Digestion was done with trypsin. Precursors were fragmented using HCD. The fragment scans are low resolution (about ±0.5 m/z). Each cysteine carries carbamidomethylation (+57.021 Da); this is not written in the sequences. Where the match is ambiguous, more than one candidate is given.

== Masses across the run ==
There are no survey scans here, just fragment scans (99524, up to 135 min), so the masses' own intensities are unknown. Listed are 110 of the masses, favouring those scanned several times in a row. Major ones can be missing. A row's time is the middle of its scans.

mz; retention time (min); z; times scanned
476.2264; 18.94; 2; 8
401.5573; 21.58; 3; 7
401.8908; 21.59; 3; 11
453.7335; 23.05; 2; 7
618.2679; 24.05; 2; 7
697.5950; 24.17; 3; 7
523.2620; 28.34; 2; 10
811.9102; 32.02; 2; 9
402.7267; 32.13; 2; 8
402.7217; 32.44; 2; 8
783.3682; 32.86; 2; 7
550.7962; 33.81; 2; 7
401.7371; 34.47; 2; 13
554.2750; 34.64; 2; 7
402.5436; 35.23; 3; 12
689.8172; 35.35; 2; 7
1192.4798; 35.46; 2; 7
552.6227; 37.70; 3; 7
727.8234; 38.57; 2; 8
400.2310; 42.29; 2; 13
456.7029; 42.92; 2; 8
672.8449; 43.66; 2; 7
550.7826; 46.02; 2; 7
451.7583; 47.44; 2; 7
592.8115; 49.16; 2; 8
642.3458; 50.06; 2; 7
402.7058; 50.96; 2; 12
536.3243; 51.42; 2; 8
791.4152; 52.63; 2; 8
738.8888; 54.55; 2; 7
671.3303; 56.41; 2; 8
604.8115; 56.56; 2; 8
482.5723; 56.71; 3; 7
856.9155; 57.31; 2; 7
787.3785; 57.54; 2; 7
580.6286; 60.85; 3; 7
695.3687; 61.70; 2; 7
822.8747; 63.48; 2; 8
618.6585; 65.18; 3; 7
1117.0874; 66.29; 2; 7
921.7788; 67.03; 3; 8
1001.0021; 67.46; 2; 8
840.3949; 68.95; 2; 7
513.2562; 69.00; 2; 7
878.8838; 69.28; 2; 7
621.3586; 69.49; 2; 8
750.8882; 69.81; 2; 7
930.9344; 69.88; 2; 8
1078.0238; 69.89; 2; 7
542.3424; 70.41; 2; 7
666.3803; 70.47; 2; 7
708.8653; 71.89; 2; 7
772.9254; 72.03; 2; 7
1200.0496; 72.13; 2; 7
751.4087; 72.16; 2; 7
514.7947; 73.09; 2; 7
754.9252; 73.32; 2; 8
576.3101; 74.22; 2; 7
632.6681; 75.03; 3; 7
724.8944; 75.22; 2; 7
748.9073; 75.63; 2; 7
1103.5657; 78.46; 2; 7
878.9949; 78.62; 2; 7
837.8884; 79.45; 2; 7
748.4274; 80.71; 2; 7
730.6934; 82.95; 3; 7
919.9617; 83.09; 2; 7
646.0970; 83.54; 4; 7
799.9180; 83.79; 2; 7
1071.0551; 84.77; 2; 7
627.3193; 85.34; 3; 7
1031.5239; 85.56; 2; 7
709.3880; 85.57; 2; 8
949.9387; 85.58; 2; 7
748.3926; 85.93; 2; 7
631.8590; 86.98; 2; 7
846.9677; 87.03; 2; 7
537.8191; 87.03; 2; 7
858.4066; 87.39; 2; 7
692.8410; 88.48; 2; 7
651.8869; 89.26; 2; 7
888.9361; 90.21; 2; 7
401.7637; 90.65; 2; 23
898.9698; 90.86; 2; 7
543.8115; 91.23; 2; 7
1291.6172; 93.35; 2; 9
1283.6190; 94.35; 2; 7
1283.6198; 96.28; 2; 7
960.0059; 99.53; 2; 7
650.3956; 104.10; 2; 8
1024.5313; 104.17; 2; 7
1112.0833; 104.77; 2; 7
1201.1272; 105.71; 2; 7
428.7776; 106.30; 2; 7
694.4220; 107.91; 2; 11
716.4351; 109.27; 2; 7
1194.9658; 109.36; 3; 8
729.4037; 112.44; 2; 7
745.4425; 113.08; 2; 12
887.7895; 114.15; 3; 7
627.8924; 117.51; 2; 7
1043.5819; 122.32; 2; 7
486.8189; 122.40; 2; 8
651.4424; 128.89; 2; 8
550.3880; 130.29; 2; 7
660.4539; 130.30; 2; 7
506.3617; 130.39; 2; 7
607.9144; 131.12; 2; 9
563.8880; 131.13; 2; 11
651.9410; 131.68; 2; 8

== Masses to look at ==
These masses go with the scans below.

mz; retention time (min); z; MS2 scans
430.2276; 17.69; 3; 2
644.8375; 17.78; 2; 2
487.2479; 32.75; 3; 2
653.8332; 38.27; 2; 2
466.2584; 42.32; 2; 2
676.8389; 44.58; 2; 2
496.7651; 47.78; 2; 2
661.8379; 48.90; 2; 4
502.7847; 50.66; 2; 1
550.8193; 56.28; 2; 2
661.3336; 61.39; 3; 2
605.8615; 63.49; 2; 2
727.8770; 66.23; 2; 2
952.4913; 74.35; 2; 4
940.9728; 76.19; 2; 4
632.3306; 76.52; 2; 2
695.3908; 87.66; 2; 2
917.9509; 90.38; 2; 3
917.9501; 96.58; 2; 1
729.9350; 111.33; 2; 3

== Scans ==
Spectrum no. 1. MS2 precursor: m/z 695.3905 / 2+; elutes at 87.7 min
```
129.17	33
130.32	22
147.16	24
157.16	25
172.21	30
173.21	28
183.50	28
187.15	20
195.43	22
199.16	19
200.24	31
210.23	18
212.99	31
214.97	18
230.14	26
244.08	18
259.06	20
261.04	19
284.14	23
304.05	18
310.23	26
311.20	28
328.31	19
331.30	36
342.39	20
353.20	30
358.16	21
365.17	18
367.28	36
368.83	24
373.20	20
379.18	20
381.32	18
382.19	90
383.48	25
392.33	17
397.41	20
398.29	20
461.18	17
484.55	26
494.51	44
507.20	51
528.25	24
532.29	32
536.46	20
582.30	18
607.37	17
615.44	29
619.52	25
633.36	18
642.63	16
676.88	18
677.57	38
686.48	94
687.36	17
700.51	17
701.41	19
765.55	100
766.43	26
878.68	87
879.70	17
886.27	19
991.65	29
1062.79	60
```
Top candidate: QAQALLGFVDTVK (0.99)
Peak identities: 147.16 (y1); 765.55 (y7); 383.48 (y7^2+); 878.68 (y8); 991.65 (y9); 1062.79 (y10); 532.29 (y10^2+); 200.24 (b2); 328.31 (b3); 129.17 (y1-H2O); 310.23 (b3-H2O); 311.20 (b3-NH3); 381.32 (b4-H2O); 382.19 (b4-NH3); 607.37 (b6-H2O); 172.21 (a2); 686.48 (parent-H2O^2+); 766.43 (y7 iso1); 879.70 (y8 iso1)

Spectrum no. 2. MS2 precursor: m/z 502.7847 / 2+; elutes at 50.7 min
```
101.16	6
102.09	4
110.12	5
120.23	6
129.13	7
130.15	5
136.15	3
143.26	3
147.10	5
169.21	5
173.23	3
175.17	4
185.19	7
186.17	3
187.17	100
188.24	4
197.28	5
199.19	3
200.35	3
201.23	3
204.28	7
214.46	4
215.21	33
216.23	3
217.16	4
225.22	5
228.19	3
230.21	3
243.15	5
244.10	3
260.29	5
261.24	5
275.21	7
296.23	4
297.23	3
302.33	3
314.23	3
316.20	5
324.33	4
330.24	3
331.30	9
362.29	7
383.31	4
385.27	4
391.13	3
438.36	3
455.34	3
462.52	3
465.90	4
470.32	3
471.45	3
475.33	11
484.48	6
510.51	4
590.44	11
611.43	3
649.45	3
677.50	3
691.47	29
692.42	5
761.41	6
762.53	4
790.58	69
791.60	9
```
Top candidate: TIVTDLSAGK (0.99)
Peak identities: 147.10 (y1); 204.28 (y2); 275.21 (y3); 362.29 (y4); 475.33 (y5); 590.44 (y6); 691.47 (y7); 790.58 (y8); 215.21 (b2); 314.23 (b3); 197.28 (b2-H2O); 296.23 (b3-H2O); 187.17 (a2); 692.42 (y7 iso1); 791.60 (y8 iso1)

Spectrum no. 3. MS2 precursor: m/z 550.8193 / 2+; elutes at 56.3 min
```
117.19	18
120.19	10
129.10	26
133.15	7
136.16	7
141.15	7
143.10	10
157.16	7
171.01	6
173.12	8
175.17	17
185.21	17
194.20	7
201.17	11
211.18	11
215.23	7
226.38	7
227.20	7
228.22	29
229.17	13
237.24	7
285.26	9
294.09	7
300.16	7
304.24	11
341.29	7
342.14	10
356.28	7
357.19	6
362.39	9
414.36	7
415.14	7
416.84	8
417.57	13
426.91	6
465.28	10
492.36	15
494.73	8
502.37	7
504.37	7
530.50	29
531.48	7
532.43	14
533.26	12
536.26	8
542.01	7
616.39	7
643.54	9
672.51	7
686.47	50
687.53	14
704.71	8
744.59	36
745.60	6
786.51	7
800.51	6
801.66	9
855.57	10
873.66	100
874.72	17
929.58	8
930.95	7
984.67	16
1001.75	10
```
Top candidate: VQETILLER (0.99)
Peak identities: 175.17 (y1); 304.24 (y2); 530.50 (y4); 643.54 (y5); 744.59 (y6); 873.66 (y7); 1001.75 (y8); 228.22 (b2); 157.16 (y1-H2O); 855.57 (y7-H2O); 984.67 (y8-NH3); 492.36 (y8-H2O^2+); 211.18 (b2-NH3); 542.01 (parent-H2O^2+); 531.48 (y4 iso1); 745.60 (y6 iso1); 874.72 (y7 iso1)

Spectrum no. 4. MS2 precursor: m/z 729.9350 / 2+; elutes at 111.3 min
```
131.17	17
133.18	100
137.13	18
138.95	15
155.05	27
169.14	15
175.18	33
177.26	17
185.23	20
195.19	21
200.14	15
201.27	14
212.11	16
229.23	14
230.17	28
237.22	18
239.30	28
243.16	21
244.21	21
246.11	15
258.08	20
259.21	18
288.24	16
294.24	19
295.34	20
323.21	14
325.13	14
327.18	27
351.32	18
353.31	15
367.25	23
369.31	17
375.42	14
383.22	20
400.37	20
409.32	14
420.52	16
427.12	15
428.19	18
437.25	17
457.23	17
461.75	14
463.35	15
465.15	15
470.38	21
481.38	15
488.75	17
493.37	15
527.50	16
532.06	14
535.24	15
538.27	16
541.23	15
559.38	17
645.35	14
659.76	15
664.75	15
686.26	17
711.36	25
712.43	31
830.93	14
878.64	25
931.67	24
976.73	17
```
Top candidate: unassigned

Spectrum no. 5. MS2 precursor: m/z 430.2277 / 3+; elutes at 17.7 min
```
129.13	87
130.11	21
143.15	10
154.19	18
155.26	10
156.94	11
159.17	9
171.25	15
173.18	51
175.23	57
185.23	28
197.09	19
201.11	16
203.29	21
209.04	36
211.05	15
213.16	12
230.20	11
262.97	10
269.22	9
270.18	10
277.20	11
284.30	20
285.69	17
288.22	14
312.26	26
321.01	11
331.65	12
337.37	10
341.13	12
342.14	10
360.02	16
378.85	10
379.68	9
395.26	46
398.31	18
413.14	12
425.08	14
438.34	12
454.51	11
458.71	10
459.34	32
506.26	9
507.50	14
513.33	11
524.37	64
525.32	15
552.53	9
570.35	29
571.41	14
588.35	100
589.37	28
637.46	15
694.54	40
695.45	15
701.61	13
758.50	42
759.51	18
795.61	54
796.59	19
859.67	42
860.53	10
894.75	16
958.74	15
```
Top candidate: KTTVTGIEM[+15.9949]HR (0.99)
Peak identities: 175.23 (y1); 312.26 (y2); 459.34 (y3); 588.35 (y4); 758.50 (y6); 859.67 (y7); 230.20 (b2); 701.61 (b7); 589.37 (y4 iso1); 759.51 (y6 iso1); 860.53 (y7 iso1)

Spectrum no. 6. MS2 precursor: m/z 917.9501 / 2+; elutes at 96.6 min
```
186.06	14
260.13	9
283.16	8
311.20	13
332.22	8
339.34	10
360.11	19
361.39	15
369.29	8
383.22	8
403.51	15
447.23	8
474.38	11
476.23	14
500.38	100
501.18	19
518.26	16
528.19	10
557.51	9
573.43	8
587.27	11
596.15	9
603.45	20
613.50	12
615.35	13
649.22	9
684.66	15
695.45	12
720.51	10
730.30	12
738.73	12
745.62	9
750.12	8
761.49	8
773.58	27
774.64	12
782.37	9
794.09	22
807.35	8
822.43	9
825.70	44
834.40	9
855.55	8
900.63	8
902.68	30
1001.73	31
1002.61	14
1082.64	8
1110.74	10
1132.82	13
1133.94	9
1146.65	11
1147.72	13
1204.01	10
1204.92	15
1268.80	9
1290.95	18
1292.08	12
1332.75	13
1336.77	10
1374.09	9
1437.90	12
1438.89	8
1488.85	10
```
Top candidate: ANPDM[+15.9949]SAMVEGIELTLK (0.98)
Peak identities: 361.39 (y3); 474.38 (y4); 603.45 (y5); 773.58 (y7); 902.68 (y8); 1001.73 (y9); 1132.82 (y10); 1290.95 (y12); 1437.90 (y13); 825.70 (y15^2+); 283.16 (b3); 834.40 (b8); 615.35 (b6-NH3); 774.64 (y7 iso1); 1002.61 (y9 iso1); 1133.94 (y10 iso1); 1292.08 (y12 iso1); 1438.89 (y13 iso1)

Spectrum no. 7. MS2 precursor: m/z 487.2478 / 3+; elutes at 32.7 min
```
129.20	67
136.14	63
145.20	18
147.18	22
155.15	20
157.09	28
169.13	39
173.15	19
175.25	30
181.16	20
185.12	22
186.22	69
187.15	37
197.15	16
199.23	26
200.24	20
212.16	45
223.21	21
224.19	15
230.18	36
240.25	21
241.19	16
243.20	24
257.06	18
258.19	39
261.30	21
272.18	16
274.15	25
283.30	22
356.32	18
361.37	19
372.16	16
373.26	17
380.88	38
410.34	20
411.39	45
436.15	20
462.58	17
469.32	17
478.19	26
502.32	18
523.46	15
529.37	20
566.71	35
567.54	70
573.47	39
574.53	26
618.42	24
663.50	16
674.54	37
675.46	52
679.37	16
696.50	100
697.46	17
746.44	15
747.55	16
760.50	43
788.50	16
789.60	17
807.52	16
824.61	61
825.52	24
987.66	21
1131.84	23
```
Top candidate: VGTAGSYQEGVHVR (0.99)
Peak identities: 175.25 (y1); 274.15 (y2); 411.39 (y3); 567.54 (y5); 696.50 (y6); 824.61 (y7); 987.66 (y8); 1131.84 (y10); 566.71 (y10^2+); 258.19 (b3); 679.37 (y6-NH3); 240.25 (b3-H2O); 618.42 (b7-H2O); 746.44 (b8-H2O); 129.20 (a2); 230.18 (a3); 157.09 (b2 or y1-H2O); 136.14 (imm Y); 697.46 (y6 iso1); 825.52 (y7 iso1)

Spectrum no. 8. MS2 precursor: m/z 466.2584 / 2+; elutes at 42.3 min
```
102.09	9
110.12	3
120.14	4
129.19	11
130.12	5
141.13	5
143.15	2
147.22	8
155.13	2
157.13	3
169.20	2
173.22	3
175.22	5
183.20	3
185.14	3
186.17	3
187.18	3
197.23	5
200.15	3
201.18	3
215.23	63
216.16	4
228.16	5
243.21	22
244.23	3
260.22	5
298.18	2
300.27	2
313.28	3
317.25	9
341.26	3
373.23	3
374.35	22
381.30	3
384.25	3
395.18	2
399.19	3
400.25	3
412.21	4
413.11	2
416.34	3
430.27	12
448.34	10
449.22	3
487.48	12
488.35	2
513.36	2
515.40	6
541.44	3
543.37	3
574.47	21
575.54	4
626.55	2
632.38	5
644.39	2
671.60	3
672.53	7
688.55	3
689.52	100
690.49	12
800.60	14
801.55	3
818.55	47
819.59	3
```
Top candidate: unknown

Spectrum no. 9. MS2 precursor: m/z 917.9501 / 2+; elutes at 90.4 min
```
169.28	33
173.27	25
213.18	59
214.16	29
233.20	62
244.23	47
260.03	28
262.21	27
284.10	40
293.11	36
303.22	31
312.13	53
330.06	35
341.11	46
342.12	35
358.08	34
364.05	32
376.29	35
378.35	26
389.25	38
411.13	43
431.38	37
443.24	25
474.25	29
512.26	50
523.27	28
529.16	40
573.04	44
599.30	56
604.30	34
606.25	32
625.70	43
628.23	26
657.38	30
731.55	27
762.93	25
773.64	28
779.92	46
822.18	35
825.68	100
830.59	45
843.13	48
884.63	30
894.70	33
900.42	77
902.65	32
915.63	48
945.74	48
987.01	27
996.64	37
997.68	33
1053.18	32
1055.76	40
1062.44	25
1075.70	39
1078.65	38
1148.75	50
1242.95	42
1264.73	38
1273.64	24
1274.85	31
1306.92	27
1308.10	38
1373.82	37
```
The same precursor as scan 6, but 6 min earlier. A modification may sit on another residue here, which would move the fragments between the two sites. Shared peaks include scan 6's y4, y7, y8 and y15^2+.
Top candidate: ANPDMSAM[+15.9949]VEGIELTLK (0.90)
Peak identities: 260.03 (y2); 474.25 (y4); 773.64 (y7); 902.65 (y8); 1148.75 (y10); 1306.92 (y12); 825.68 (y15^2+); 529.16 (b5); 1062.44 (b10); 512.26 (b5-NH3); 599.30 (b6-NH3)

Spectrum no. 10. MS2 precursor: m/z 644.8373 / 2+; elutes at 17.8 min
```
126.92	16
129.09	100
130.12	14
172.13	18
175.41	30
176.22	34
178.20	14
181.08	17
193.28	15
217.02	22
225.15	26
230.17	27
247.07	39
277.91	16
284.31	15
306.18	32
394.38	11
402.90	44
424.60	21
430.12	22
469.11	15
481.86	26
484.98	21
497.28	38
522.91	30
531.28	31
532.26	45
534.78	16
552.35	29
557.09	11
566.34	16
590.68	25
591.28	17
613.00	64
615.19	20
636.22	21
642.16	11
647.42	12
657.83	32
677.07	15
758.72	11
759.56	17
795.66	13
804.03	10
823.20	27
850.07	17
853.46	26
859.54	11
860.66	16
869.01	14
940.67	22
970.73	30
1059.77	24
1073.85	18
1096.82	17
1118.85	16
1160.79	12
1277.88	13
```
Top candidate: KTTVTGIEM[+15.9949]HR (0.90)
Peak identities: 859.54 (y7); 1059.77 (y9); 1160.79 (y10); 230.17 (b2); 531.28 (b5); 430.12 (b4 or y7^2+)

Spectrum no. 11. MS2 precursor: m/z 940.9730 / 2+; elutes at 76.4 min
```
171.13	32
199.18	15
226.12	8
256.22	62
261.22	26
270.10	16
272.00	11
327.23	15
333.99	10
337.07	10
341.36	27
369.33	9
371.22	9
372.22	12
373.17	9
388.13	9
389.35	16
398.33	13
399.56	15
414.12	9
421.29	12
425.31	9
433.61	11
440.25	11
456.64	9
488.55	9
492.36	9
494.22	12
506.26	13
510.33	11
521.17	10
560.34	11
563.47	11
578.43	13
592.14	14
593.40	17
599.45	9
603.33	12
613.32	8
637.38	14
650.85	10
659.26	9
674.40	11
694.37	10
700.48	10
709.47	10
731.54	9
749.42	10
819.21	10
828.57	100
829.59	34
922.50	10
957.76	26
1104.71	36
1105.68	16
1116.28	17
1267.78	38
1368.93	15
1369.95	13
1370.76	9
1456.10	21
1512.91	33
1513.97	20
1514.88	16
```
Top candidate: VVGIGSTYFEPQDVQGGK (0.99)
Peak identities: 261.22 (y3); 389.35 (y4); 488.55 (y5); 603.33 (y6); 731.54 (y7); 828.57 (y8); 957.76 (y9); 1104.71 (y10); 1267.78 (y11); 1368.93 (y12); 1512.91 (y14); 199.18 (b2); 256.22 (b3); 369.33 (b4); 171.13 (a2); 341.36 (a4); 398.33 (a5); 829.59 (y8 iso1); 1105.68 (y10 iso1); 1369.95 (y12 iso1); 1513.97 (y14 iso1)

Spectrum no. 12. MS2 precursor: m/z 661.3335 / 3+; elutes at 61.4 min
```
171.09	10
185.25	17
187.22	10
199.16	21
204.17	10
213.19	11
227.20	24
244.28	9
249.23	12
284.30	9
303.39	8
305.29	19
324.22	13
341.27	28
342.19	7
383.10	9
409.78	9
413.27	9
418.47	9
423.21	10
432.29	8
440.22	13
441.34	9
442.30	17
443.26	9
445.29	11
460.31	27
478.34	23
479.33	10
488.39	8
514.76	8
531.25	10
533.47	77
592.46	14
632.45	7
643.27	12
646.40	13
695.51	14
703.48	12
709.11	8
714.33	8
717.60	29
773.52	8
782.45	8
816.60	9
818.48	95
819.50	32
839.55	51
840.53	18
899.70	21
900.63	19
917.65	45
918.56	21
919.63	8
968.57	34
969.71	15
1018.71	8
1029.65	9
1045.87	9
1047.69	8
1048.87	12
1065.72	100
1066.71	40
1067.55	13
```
Top candidate: KTFTPQDVPEGSYNLTGK (0.99)
Peak identities: 204.17 (y2); 305.29 (y3); 418.47 (y4); 695.51 (y6); 782.45 (y7); 839.55 (y8); 968.57 (y9); 1065.72 (y10); 533.47 (y10^2+); 478.34 (b4); 703.48 (b6); 818.48 (b7); 409.78 (b7^2+); 917.65 (b8); 187.22 (y2-NH3); 1047.69 (y10-H2O); 213.19 (b2-NH3); 479.33 (b4 iso1); 819.50 (b7 iso1); 840.53 (y8 iso1); 969.71 (y9 iso1); 1066.71 (y10 iso1)

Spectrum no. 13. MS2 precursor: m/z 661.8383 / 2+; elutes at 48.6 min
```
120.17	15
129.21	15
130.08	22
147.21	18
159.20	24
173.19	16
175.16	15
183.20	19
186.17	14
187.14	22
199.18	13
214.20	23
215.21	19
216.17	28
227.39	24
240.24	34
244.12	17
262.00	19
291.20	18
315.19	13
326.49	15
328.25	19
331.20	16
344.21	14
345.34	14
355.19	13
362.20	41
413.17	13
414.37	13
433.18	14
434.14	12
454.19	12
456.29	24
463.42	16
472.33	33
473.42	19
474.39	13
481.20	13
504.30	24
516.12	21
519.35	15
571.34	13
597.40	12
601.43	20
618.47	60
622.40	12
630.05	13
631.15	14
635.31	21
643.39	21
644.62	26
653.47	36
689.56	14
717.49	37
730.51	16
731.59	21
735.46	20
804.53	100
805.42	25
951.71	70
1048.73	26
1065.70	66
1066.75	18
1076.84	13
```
Top candidate: GTVNFSVNAAAGSK (0.99)
Peak identities: 147.21 (y1); 291.20 (y3); 362.20 (y4); 433.18 (y5); 504.30 (y6); 618.47 (y7); 717.49 (y8); 804.53 (y9); 951.71 (y10); 1065.70 (y11); 159.20 (b2); 519.35 (b5); 129.21 (y1-H2O); 216.17 (y2-H2O); 601.43 (y7-NH3); 240.24 (b3-H2O); 355.19 (b4-NH3); 344.21 (a4 or y4-H2O); 120.17 (imm F); 805.42 (y9 iso1); 1066.75 (y11 iso1)

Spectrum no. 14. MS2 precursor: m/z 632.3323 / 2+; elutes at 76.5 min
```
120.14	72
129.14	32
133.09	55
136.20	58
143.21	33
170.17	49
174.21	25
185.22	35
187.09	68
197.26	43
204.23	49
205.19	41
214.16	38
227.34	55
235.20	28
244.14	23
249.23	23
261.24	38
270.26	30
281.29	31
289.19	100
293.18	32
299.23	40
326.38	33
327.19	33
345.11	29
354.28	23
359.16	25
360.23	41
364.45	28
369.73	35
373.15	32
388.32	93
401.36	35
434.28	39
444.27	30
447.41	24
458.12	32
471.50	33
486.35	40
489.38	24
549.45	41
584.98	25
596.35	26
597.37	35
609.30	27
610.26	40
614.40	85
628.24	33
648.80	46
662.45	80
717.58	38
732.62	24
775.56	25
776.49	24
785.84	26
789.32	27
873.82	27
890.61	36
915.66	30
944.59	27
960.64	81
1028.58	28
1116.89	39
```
Top candidate: FGVNALLDTEGK (0.99)
Peak identities: 204.23 (y2); 434.28 (y4); 549.45 (y5); 662.45 (y6); 775.56 (y7); 388.32 (y7^2+); 960.64 (y9); 1116.89 (y11); 489.38 (b5)

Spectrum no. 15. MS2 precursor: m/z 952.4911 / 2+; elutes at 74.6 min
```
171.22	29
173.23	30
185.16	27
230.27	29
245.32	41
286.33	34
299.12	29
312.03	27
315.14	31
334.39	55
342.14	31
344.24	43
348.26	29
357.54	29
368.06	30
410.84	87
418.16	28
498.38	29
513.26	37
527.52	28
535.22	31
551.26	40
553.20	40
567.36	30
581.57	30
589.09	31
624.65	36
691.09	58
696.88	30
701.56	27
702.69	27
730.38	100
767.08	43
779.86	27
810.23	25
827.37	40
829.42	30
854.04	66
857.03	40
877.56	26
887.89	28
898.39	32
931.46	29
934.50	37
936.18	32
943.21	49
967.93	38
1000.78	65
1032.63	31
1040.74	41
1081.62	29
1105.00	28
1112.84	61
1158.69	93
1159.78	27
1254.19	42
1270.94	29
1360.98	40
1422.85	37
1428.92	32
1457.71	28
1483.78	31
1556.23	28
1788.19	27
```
Top candidate: FDAVITVTGGGPSGQADAIK (0.90)
Peak identities: 1000.78 (y11); 1158.69 (y13); 334.39 (b3); 245.32 (b2-H2O); 829.42 (b8-H2O); 1159.78 (y13 iso1)

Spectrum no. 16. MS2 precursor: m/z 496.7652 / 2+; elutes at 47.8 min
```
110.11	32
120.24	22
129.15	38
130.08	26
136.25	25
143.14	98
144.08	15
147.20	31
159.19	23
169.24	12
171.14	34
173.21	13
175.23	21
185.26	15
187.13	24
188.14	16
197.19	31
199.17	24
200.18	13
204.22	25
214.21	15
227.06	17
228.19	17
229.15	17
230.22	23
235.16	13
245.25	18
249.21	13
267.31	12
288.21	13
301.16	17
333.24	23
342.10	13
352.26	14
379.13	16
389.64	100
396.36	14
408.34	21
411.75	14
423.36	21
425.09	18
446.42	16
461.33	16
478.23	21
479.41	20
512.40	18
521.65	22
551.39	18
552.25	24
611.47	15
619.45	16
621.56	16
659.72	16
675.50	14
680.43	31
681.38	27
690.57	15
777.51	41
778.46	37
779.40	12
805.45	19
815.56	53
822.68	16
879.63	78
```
Top candidate: IGM[+15.9949]TQIWK (0.85); something unlisted (0.15)
Peak identities: 147.20 (y1); 333.24 (y2); 446.42 (y3); 675.50 (y5); 411.75 (y6^2+); 879.63 (y7); 171.14 (b2); 129.15 (y1-H2O); 805.45 (y6-NH3); 143.14 (a2); 159.19 (imm W)

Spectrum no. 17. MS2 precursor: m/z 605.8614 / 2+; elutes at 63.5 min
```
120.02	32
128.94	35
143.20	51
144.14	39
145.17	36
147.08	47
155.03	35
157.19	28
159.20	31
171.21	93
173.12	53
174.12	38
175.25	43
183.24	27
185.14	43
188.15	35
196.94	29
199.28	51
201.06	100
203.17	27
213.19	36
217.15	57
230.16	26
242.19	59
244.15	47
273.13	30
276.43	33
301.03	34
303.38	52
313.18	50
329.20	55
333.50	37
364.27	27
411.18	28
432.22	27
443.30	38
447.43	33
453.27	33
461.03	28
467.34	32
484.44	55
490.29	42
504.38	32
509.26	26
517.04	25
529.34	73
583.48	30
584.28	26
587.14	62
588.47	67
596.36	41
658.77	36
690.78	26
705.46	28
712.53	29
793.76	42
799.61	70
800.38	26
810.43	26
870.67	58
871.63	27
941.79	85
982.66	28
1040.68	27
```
Top candidate: AVVAASEVPVLR (0.99)
Peak identities: 175.25 (y1); 484.44 (y4); 583.48 (y5); 712.53 (y6); 799.61 (y7); 870.67 (y8); 941.79 (y9); 1040.68 (y10); 171.21 (b2); 157.19 (y1-H2O); 143.20 (a2); 871.63 (y8 iso1)

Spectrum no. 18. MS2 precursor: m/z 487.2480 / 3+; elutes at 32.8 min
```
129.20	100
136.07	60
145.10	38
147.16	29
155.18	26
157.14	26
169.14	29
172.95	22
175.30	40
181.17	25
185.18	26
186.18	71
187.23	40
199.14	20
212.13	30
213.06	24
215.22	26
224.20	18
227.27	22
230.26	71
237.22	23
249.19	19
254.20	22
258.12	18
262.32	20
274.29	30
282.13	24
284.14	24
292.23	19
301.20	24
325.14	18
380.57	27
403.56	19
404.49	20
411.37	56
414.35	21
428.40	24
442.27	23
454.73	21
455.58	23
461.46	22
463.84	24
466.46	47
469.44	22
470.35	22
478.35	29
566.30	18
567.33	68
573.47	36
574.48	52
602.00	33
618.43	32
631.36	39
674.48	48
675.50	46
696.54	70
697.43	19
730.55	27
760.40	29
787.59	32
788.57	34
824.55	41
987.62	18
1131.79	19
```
Same precursor as scan 7 and at about the same time. The peaks in common include scan 7's y2, y3, y5, y6, y7, y8, y10 and y10^2+.
Top candidate: VGTAGSYQEGVHVR (0.99)
Peak identities: 175.30 (y1); 274.29 (y2); 411.37 (y3); 567.33 (y5); 696.54 (y6); 824.55 (y7); 987.62 (y8); 1131.79 (y10); 566.30 (y10^2+); 602.00 (y11^2+); 258.12 (b3); 129.20 (a2); 230.26 (a3); 157.14 (b2 or y1-H2O); 136.07 (imm Y); 697.43 (y6 iso1)

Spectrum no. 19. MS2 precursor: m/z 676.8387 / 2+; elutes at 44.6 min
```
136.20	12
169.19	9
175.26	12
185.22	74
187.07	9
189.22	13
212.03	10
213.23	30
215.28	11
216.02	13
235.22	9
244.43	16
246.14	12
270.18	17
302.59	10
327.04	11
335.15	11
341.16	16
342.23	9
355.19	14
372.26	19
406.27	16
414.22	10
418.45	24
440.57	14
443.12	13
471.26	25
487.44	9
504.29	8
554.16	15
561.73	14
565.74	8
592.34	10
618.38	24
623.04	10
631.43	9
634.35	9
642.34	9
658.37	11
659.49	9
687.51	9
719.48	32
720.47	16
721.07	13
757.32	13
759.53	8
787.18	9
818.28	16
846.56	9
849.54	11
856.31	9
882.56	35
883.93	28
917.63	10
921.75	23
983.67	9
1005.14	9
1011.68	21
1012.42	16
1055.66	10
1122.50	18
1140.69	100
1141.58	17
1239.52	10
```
Top candidate: IVEEYTAESGVR (0.99)
Peak identities: 175.26 (y1); 418.45 (y4); 618.38 (y6); 719.48 (y7); 882.56 (y8); 1011.68 (y9); 1140.69 (y10); 1239.52 (y11); 213.23 (b2); 471.26 (b4); 634.35 (b5); 917.63 (b8-H2O); 185.22 (a2); 136.20 (imm Y); 720.47 (y7 iso1); 1141.58 (y10 iso1)

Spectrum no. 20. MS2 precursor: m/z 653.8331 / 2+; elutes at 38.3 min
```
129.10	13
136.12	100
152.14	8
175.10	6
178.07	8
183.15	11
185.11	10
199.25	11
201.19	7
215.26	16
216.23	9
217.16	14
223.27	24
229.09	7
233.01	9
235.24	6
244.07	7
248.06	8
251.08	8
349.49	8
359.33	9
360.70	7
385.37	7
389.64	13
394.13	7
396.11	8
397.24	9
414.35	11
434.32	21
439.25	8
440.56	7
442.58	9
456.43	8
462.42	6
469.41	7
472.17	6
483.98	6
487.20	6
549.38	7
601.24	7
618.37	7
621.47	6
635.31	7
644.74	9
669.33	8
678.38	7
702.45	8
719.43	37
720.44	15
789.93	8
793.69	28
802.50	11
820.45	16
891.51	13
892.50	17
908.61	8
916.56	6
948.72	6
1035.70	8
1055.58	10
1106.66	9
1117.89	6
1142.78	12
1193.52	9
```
Top candidate: LSASQTSASDALR (0.99)
Peak identities: 175.10 (y1); 719.43 (y7); 820.45 (y8); 1035.70 (y10); 1106.66 (y11); 1193.52 (y12); 201.19 (b2); 487.20 (b5); 456.43 (y4-H2O); 702.45 (y7-NH3); 802.50 (y8-H2O); 183.15 (b2-H2O); 469.41 (b5-H2O); 244.07 (a3); 359.33 (y3 or b4); 644.74 (parent-H2O^2+); 720.44 (y7 iso1)

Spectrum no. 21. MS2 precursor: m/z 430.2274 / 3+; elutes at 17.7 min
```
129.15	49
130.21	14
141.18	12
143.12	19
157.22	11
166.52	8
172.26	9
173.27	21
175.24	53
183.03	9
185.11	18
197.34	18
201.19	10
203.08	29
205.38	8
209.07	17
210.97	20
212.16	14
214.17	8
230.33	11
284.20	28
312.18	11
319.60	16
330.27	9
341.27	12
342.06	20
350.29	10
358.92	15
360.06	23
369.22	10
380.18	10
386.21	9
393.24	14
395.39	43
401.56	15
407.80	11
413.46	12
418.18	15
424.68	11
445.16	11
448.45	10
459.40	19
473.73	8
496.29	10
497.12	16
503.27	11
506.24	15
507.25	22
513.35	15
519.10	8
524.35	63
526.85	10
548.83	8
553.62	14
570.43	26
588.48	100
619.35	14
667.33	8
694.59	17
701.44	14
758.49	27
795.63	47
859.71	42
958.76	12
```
The same precursor as scan 5 and at about the same time. The peaks in common include scan 5's b2, y1, y2, y3, y6 and y7.
Top candidate: KTTVTGIEM[+15.9949]HR (0.99)
Peak identities: 175.24 (y1); 312.18 (y2); 459.40 (y3); 701.44 (y5); 758.49 (y6); 859.71 (y7); 958.76 (y8); 230.33 (b2); 166.52 (b3^2+); 548.83 (b10-H2O^2+); 570.43 (y4-H2O or b6-H2O); 588.48 (y4 or b6); 424.68 (parent-H2O^3+)

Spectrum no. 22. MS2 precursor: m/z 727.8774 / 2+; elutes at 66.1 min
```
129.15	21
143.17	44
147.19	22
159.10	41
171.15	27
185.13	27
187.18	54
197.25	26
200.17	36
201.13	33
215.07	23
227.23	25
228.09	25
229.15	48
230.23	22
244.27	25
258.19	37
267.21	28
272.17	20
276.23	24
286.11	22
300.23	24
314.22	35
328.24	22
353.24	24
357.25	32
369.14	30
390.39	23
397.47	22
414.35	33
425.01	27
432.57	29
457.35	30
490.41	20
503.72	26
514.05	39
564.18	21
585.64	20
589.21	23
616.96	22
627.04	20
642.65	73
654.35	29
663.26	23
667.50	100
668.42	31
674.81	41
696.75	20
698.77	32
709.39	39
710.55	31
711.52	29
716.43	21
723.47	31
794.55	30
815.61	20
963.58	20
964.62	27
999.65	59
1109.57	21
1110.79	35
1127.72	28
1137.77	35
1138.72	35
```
Top candidate: VEVQGEDLAPELR (0.90)
Peak identities: 585.64 (y5); 698.77 (y6); 999.65 (y9); 1127.72 (y10); 229.15 (b2); 328.24 (b3); 642.65 (b6); 300.23 (a3)

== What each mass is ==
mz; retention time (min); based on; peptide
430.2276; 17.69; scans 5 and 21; KTTVTGIEM[+15.9949]HR
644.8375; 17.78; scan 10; KTTVTGIEM[+15.9949]HR
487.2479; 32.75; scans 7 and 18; VGTAGSYQEGVHVR
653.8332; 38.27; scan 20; LSASQTSASDALR
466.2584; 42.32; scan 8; not assigned
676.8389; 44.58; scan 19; IVEEYTAESGVR
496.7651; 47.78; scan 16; IGM[+15.9949]TQIWK
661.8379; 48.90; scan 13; GTVNFSVNAAAGSK
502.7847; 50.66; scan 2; TIVTDLSAGK
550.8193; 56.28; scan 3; VQETILLER
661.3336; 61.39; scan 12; KTFTPQDVPEGSYNLTGK
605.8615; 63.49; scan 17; AVVAASEVPVLR
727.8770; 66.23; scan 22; VEVQGEDLAPELR
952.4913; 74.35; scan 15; FDAVITVTGGGPSGQADAIK
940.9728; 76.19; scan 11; VVGIGSTYFEPQDVQGGK
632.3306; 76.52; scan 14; FGVNALLDTEGK
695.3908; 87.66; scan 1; QAQALLGFVDTVK
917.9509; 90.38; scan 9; ANPDMSAM[+15.9949]VEGIELTLK
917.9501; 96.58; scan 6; ANPDM[+15.9949]SAMVEGIELTLK
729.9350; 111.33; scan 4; not assigned